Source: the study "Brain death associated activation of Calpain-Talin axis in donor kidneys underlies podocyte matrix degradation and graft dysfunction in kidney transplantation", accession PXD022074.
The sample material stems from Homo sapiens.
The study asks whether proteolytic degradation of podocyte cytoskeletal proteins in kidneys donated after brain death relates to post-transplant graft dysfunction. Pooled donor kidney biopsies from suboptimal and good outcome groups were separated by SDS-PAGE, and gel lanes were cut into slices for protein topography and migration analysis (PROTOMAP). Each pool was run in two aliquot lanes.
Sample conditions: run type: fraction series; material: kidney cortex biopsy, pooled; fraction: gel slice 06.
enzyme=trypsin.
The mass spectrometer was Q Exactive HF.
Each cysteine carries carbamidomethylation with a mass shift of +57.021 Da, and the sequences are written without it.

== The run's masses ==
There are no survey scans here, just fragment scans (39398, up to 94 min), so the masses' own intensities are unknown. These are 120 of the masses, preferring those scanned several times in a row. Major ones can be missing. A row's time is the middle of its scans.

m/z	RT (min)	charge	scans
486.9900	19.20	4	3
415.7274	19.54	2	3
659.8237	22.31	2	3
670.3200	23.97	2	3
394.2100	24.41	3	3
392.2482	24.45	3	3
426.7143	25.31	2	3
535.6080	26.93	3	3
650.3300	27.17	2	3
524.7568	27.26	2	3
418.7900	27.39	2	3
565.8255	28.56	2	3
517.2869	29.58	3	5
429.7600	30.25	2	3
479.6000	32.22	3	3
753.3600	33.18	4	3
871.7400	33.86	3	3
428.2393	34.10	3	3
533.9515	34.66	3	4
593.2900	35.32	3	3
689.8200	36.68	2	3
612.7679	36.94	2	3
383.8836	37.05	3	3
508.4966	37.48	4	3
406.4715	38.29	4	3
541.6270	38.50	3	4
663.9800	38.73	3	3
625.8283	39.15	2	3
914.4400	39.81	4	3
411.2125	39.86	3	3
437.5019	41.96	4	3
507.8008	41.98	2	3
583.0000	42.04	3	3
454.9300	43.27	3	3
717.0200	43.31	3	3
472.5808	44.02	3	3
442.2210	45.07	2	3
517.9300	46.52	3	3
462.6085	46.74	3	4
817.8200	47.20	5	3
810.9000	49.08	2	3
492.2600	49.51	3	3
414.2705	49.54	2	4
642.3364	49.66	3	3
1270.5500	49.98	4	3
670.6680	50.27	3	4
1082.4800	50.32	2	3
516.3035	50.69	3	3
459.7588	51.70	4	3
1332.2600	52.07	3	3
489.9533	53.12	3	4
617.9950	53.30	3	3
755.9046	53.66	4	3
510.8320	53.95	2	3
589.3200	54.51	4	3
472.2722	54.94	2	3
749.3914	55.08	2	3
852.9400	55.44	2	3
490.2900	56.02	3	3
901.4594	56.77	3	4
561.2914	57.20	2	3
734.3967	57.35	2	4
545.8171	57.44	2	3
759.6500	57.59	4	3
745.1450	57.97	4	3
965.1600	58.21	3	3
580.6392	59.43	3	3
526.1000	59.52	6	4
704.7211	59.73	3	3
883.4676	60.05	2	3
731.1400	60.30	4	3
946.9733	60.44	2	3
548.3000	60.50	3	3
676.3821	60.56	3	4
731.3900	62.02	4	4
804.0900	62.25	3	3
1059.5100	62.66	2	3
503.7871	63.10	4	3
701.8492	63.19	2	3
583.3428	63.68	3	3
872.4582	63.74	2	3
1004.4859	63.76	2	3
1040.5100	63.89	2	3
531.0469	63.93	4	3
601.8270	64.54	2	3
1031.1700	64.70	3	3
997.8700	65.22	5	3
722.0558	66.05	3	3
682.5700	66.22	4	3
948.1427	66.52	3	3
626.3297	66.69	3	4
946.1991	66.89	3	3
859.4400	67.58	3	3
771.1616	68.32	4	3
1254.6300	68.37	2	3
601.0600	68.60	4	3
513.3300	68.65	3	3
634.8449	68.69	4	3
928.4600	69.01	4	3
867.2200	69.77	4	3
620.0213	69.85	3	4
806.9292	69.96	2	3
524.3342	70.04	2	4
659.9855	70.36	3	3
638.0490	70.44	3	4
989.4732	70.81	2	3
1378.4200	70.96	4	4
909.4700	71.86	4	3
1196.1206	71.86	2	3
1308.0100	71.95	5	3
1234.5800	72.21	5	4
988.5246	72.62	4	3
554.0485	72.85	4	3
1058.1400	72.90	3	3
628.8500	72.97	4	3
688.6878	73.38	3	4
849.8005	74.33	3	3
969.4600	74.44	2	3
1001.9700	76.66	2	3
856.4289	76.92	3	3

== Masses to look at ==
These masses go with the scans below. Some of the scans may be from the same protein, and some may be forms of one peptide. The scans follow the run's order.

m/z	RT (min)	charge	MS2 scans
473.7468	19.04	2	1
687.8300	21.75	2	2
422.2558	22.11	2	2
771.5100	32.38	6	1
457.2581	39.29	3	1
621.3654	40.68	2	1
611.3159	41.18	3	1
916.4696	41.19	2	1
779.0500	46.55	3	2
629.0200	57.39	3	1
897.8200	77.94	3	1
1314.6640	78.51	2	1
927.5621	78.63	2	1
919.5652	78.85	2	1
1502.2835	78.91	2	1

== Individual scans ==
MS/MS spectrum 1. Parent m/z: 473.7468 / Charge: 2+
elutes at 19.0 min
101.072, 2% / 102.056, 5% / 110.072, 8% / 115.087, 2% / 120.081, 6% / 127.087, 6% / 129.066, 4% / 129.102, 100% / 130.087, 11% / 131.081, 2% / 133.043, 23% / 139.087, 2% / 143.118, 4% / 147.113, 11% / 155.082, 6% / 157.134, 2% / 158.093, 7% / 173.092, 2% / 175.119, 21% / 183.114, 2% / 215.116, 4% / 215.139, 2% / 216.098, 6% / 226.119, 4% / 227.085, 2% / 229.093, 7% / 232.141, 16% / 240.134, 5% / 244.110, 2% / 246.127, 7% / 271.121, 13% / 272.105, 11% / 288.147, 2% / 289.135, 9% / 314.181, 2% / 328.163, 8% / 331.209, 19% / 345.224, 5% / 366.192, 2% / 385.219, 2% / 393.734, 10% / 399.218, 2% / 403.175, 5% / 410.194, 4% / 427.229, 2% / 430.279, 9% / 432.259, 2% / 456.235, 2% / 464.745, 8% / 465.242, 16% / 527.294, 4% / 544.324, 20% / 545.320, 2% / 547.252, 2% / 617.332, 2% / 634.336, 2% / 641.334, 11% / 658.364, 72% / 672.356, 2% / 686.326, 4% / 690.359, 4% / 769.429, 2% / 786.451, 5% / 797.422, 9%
Identified fragments: y6+ (658.364), a1+ (133.043), y1+ (175.119), y5+ (544.324), y3+ (331.209), y2+ (232.141), b2-H2O+ (271.121), b2-NH3+ (272.105), y6-NH3+ (641.334), y7++ (393.734), y4+ (430.279), b2+ (289.135), p-H2O++ (464.745), internal-NNV (328.163), internal-NN (229.093), y1-NH3+ (158.093), b3+ (403.175), y5-NH3+ (527.294), y2-NH3+ (215.116), y7-NH3++ (385.219), y3-NH3+ (314.181), y7-NH3+ (769.429), internal-NNVV (427.229)
Candidate sequences:
1. CKNNVVGR - 0.99

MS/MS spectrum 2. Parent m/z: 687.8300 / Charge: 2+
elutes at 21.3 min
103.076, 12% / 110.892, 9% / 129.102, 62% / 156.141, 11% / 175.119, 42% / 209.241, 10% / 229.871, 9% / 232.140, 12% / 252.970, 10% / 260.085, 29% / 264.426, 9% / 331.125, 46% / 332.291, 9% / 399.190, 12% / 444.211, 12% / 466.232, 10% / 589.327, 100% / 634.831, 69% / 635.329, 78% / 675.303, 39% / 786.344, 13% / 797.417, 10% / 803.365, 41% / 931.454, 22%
Identified fragments: b4+ (331.125), y1+ (175.119), y7+ (803.365), y6+ (675.303), b3+ (260.085), y8+ (931.454), y7-NH3+ (786.344), b5+ (444.211), y2+ (232.140), y8++ (466.232)
Candidate sequences:
1. SGDALKQGQEEGR - 0.90

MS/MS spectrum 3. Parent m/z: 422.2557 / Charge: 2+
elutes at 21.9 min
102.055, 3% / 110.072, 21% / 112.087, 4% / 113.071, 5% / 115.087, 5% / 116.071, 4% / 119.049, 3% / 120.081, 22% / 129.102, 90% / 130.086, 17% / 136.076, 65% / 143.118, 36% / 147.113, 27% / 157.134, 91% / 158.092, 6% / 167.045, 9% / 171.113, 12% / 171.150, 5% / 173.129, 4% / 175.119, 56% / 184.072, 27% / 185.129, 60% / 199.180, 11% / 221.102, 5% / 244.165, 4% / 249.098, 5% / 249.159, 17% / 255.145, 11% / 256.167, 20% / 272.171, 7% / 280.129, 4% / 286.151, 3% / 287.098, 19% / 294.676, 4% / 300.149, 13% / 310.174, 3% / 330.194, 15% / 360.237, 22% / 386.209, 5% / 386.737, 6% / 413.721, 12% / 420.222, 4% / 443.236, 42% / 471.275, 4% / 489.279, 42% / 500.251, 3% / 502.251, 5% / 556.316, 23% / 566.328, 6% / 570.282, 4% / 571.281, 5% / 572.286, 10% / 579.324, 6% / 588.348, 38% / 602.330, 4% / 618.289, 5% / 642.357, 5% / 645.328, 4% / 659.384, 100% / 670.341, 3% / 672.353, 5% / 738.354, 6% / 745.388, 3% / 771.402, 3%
Identified fragments: y6+ (659.384), a2+ (157.134), b2+ (185.129), y1+ (175.119), y4+ (489.279), y5+ (588.348), internal-AV-CO (143.118), y3+ (360.237), b3+ (256.167), y6++ (330.194), internal-AV (171.113), y1-NH3+ (158.092), y7++ (386.737), y6-NH3+ (642.357), y4-H2O+ (471.275), y5++ (294.676), imm. R-NH3 (112.087), imm. E (102.055)
Candidate sequences:
1. ALAVEGKR - 0.99

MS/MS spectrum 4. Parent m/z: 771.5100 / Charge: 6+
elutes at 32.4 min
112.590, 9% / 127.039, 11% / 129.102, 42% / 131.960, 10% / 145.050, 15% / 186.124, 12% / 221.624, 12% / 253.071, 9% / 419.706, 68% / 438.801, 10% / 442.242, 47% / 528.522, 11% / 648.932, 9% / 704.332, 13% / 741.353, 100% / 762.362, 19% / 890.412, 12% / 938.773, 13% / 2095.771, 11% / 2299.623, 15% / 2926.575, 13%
Identified fragments: no assignments
Candidate sequences: no confident match

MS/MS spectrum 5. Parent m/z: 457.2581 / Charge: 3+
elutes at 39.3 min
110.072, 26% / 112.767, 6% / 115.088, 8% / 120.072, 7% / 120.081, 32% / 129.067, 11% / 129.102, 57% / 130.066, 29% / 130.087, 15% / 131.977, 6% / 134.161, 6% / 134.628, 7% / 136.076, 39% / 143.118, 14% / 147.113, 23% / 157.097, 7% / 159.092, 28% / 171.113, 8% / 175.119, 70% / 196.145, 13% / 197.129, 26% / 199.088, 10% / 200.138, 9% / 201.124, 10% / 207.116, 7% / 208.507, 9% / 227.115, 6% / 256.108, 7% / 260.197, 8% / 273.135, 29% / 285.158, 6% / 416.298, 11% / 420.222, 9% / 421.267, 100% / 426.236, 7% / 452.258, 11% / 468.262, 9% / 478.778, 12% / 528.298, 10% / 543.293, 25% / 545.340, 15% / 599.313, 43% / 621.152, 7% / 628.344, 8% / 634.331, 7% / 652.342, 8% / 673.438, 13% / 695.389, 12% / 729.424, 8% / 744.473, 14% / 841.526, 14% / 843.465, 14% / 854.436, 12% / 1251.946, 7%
Identified fragments: y7++ (421.267), y1+ (175.119), a2+ (273.135), imm. W (159.092), y4+ (545.340), y7+ (841.526), y6+ (744.473), y5+ (673.438), y8++ (478.778), y3+ (416.298), y3-NH3++ (200.138), internal-PAKE (426.236)
Candidate sequences:
1. NWLDPAKEIKR - 0.99

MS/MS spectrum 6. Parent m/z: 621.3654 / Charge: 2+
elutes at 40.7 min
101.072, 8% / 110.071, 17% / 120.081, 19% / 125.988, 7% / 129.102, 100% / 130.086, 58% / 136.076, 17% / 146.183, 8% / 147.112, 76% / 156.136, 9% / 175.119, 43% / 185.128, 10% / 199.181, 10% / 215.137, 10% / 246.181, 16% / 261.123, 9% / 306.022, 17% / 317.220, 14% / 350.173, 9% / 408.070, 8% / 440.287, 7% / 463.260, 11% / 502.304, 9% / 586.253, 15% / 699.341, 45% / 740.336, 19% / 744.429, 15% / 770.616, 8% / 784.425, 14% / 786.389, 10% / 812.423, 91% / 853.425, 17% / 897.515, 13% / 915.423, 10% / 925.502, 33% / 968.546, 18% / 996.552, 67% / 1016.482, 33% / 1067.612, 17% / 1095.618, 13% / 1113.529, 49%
Identified fragments: y1-H2O+ (129.102), b7+ (812.423), y1+ (147.112), b9+ (996.552), y1-NH3+ (130.086), b6+ (699.341), b8+ (925.502), a9+ (968.546), y2+ (246.181), b5+ (586.253), y3+ (317.220), a7+ (784.425), b10+ (1095.618), a8+ (897.515), b8++ (463.260), internal-LA (185.128), b6++ (350.173), imm. Q (101.072)
Candidate sequences:
1. GREQDLILAVK - 0.99

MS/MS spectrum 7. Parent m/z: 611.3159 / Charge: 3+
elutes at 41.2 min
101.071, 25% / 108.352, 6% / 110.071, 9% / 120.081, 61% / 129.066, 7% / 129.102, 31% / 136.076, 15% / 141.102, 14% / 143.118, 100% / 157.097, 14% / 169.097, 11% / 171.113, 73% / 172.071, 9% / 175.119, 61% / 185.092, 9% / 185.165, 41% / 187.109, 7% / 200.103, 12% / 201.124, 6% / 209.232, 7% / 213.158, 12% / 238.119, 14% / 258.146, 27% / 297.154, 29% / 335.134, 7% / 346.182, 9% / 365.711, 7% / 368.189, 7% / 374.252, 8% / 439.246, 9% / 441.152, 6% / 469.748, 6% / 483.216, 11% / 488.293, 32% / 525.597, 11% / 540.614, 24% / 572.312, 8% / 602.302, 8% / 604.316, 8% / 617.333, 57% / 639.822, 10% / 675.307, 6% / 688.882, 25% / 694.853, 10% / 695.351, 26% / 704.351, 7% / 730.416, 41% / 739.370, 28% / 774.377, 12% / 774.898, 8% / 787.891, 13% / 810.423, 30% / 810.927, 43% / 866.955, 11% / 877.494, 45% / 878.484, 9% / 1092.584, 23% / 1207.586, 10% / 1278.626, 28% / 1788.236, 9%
Identified fragments: a2+ (143.118), b2+ (171.113), imm. F (120.081), y1+ (175.119), y5+ (617.333), y7+ (877.494), y6+ (730.416), y4+ (488.293), internal-PAQ (297.154), y11+ (1278.626), y13++ (739.370), b3+ (258.146), y12-NH3++ (695.351), imm. Q (101.071), y9+ (1092.584), internal-SP-CO (157.097), internal-PA-CO (141.102), y14++ (787.891), internal-AQ (200.103), internal-PAQAD (483.216), y14+++ (525.597), internal-PA (169.097), y12-H2O++ (694.853), y10+ (1207.586), y11++ (639.822), internal-SP (185.092), y7++ (439.246), y10++ (604.316), y3+ (374.252), y6++ (365.711), internal-PAQA (368.189), internal-LS (201.124)
Candidate sequences:
1. GLSPAQADSQFLENAKR - 0.99

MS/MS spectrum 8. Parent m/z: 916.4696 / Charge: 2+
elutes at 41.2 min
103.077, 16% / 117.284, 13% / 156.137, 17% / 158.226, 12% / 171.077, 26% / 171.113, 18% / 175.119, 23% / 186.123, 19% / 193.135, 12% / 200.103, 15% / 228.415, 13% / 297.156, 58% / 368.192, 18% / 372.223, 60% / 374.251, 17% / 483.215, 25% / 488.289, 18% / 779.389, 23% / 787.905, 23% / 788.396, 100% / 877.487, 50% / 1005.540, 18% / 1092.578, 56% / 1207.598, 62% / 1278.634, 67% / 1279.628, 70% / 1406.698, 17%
The same neutral mass as scan 7, at another charge and at about the same time. Shared peaks include that scan's y1+, y3+, y4+, y7+, y9+, y10+, y11+ and y14++.
Identified fragments: y11+ 13C (1279.628), y11+ (1278.634), y10+ (1207.598), internal-PAQ (297.156), y9+ (1092.578), y7+ (877.487), internal-PAQAD (483.215), y14++ (787.905), y1+ (175.119), y14-NH3++ (779.389), y4+ (488.289), internal-PAQA (368.192), b2+ (171.113), y8+ (1005.540), y12+ (1406.698), y3+ (374.251), internal-AQ (200.103)
Candidate sequences:
1. GLSPAQADSQFLENAKR - 0.99

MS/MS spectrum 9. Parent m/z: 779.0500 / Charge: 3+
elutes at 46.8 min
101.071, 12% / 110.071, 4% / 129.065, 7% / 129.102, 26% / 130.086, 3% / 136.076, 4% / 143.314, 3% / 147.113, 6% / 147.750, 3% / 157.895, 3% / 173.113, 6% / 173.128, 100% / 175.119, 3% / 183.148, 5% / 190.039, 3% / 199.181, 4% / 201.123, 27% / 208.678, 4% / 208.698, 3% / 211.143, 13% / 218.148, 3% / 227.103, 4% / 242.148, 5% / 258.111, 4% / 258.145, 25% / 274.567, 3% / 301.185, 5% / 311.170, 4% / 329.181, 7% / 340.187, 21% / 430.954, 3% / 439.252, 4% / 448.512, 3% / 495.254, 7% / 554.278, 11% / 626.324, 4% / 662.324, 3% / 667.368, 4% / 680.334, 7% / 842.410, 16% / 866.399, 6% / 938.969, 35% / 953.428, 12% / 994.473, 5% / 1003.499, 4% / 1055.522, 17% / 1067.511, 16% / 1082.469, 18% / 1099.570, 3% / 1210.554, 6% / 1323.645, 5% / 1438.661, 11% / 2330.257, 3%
Identified fragments: no assignments
Candidate sequences: not identified

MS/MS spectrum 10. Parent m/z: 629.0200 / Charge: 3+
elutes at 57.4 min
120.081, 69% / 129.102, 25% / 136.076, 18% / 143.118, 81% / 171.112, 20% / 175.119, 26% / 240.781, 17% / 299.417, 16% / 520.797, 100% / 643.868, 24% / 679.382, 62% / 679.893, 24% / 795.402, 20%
Identified fragments: y9++ (520.797), a2+ (143.118), imm. F (120.081), y12++ (679.382), y1+ (175.119), y11++ (643.868), b2+ (171.112)
Candidate sequences:
1. GIENLAFVPSSPDILRR at M+1 - 0.85
2. another sequence or form - 0.15

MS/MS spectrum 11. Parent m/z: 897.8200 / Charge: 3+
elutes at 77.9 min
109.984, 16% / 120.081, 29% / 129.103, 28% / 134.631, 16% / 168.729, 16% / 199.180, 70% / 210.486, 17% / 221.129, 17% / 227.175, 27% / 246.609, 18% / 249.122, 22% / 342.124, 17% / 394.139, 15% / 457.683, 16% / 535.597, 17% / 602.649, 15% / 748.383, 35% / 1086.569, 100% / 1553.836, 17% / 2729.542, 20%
Identified fragments: y9+ (1086.569), a2+ (199.180), y6+ (748.383), imm. F (120.081), y1-H2O+ (129.103), b2+ (227.175), internal-TF (249.122), y13+ (1553.836), internal-TF-CO (221.129)
Candidate sequences:
1. LITFICEIFPEKIPQLPEDLFK at M+1 - 0.60
2. another sequence or form - 0.40

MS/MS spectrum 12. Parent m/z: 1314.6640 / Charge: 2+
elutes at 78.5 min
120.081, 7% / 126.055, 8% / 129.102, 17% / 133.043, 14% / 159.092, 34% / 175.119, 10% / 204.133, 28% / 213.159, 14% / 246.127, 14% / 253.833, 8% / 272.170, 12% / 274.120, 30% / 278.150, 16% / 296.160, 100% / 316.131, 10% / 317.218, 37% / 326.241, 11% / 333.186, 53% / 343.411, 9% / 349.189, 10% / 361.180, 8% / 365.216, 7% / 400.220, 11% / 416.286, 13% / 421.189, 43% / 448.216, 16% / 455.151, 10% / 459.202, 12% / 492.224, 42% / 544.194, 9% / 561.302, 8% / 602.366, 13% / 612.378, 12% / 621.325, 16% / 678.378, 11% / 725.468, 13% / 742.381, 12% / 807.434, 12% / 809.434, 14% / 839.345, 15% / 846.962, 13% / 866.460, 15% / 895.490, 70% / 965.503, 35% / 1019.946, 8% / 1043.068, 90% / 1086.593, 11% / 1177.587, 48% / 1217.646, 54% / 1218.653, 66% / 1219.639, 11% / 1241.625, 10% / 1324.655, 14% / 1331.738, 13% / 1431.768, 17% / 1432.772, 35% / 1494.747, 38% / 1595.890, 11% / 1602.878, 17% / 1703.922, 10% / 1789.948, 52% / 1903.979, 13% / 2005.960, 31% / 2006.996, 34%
Identified fragments: y11+ (1177.587), b3+ (421.189), b4+ (492.224), y14+ (1494.747), y9+ (965.503), b2+ (274.120), y8+ (866.460), a2+ (246.127), y7+ (809.434), a1+ (133.043), y12+ (1324.655), y2+ (272.170), y1+ (175.119), imm. F (120.081)
Candidate sequences:
1. CLFAMPETAIGLFPDVGGGYFLPR - 0.90

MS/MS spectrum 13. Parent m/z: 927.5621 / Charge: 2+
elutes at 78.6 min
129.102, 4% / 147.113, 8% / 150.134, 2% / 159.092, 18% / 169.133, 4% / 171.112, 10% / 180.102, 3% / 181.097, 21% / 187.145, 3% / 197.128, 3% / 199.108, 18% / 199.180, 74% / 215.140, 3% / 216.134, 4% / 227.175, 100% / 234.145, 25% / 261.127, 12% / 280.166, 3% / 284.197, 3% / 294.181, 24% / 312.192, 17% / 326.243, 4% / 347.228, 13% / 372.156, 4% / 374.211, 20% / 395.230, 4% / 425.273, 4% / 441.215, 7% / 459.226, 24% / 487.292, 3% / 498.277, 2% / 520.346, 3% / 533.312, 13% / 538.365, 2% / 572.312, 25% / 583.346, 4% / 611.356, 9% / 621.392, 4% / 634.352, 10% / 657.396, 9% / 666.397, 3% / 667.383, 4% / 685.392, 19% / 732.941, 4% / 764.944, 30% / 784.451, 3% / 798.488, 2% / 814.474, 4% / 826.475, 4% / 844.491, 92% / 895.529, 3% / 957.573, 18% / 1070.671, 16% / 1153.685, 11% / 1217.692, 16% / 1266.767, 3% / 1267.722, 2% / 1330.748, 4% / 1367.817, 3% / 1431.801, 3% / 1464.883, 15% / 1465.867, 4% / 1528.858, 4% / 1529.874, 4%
Identified fragments: b2+ (227.175), y7+ (844.491), a2+ (199.180), y13++ (764.944), y2+ (234.145), internal-PTIM[Oxidation]L (572.312), internal-PTIM[Oxidation] (459.226), internal-PTI-H2O (294.181), internal-PT-H2O (181.097), internal-IM[Oxidation]L (374.211), internal-PTIM[Oxidation]LL (685.392), imm. W (159.092), y8+ (957.573), internal-PT (199.108), internal-PTI (312.192), y9+ (1070.671), y10+ (1217.692), y13-CH4SO+ (1464.883), y4+ (533.312), y3+ (347.228), internal-IM[Oxidation] (261.127), internal-PT-CO (171.112), y5+ (634.352), internal-PLTWL (611.356), y1+ (147.113), y2-H2O+ (216.134), b3+ (326.243), y14++ (814.474), y1-H2O+ (129.102), y7-H2O+ (826.475), y13+ (1528.858), internal-LPLT (425.273), y13-CH4SO++ (732.941), internal-VP-CO (169.133), internal-VP (197.128), y12+ (1431.801), internal-TI (215.140), y12-CH4SO+ (1367.817), b7+ (784.451), internal-TI-CO (187.145), internal-IM[Oxidation]LL (487.292)
Candidate sequences:
1. LIVPTIM[Oxidation]LLPLTWLSK - 0.99

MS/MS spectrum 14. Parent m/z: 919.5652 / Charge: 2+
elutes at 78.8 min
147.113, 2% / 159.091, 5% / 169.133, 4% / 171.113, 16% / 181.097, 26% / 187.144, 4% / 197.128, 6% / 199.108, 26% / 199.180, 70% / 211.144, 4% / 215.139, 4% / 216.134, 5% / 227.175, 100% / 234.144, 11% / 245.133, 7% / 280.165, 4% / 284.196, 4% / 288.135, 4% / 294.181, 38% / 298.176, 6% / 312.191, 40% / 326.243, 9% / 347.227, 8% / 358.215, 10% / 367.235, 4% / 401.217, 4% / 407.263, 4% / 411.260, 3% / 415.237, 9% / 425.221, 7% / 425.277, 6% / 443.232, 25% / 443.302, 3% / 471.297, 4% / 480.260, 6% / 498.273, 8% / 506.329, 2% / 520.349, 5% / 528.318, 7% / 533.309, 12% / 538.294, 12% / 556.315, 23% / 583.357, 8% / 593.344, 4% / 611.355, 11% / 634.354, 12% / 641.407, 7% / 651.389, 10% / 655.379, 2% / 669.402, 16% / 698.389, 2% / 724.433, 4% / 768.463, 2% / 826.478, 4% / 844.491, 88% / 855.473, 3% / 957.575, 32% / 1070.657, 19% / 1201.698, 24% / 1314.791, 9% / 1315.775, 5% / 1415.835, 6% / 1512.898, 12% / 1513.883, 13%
Relative to scan 13, this peptide measures about 15.99 Da lighter. The peaks in common include scan 13's y1+, y2+, y3+, y4+, y5+, y7+, y8+ and y9+. Shifted by that mass: scan 13's b7+ to 768.463, y10+ to 1201.698, y12+ to 1415.835.
Identified fragments: b2+ (227.175), y7+ (844.491), a2+ (199.180), internal-PTI (312.191), internal-PTI-H2O (294.181), y8+ (957.575), internal-PT (199.108), internal-PT-H2O (181.097), internal-PTIM (443.232), y10+ (1201.698), internal-PTIML (556.315), y9+ (1070.657), internal-PT-CO (171.113), internal-PTIMLL (669.402), y5+ (634.354), y4+ (533.309), y2+ (234.144), internal-PLTWL (611.355), internal-IML (358.215), b3+ (326.243), y11+ (1314.791), internal-PLTW (498.273), y3+ (347.227), internal-IM (245.133), internal-LPLT (425.277), y12+ (1415.835), internal-VP (197.128), internal-VPT (298.176), imm. W (159.091), y2-H2O+ (216.134), internal-IMLL (471.297), internal-LP (211.144), internal-TI (215.139), internal-VPT-H2O (280.165), internal-TI-CO (187.144), internal-LTW (401.217), internal-VP-CO (169.133), internal-TW (288.135), y7-H2O+ (826.478), internal-IVPT (411.260), internal-PLTWLS (698.389), b7+ (768.463), b5-H2O+ (506.329), y1+ (147.113)
Candidate sequences:
1. LIVPTIMLLPLTWLSK - 0.99

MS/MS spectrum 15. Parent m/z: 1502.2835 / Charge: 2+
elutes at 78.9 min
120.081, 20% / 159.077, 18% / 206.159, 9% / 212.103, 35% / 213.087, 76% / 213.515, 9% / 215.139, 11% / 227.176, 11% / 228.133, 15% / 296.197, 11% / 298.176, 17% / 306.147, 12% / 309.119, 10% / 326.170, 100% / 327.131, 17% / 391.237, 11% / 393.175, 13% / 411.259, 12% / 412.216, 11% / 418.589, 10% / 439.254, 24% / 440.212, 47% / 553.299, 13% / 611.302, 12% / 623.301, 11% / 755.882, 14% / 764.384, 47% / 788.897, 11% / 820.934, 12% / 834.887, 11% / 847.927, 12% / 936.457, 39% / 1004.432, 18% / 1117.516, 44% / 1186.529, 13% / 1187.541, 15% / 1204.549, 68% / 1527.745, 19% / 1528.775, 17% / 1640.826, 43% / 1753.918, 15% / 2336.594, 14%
Identified fragments: internal-PDI (326.170), internal-PD (213.087), b10+ (1204.549), b4-H2O+ (440.212), b13++ (764.384), b9+ (1117.516), b14+ (1640.826), y9+ (936.457), internal-NP (212.103), internal-PDII (439.254), imm. F (120.081), b13+ (1527.745), b8+ (1004.432), internal-TG (159.077), internal-LSP (298.176), b3-H2O+ (327.131), b10-NH3+ (1187.541), b15+ (1753.918), internal-LN (228.133), b13-NH3++ (755.882), b10-H2O+ (1186.529), internal-TGFS (393.175), y6+ (611.302), internal-LSPI (411.259), b14++ (820.934), internal-IL (227.176), internal-TL (215.139), internal-SLNP (412.216)
Candidate sequences:
1. ENTLMFMHLSPILLLSLNPDIITGFSS - 0.90

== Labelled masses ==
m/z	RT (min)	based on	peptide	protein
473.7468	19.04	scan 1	CKNNVVGR	HSPG2
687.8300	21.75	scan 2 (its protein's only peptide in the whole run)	SGDALKQGQEEGR	SASH1 (rests on one peptide)
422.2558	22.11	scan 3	ALAVEGKR	SPTBN1 (or a close relative)
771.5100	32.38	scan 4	unassigned	-
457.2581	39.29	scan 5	NWLDPAKEIKR	EPB41L2
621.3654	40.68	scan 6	GREQDLILAVK	CASKIN2
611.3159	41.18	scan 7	GLSPAQADSQFLENAKR	EPB41L2
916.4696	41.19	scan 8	GLSPAQADSQFLENAKR	EPB41L2
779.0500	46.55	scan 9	unassigned	-
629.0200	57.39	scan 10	GIENLAFVPSSPDILRR at M+1	SLCO4C1
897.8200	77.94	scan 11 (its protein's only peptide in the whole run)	LITFICEIFPEKIPQLPEDLFK at M+1 (uncertain)	XPO4, if the peptide is right (rests on one peptide)
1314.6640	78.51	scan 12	CLFAMPETAIGLFPDVGGGYFLPR	HIBCH
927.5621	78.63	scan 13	LIVPTIM[Oxidation]LLPLTWLSK	MT-ND4
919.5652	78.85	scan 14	LIVPTIMLLPLTWLSK	MT-ND4
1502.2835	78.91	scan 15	ENTLMFMHLSPILLLSLNPDIITGFSS	MT-ND4

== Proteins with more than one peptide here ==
- Scans 5, 7 and 8: 2 peptides of Band 4.1-like protein 2 (EPB41L2, O43491). These scans cover residues 271-281 and 384-400 of its 1005 residues.
- Scans 13, 14 and 15: 2 peptides of NADH-ubiquinone oxidoreductase chain 4 (MT-ND4, P03905). These scans cover residues 4-19 and 433-459 of its 459 residues.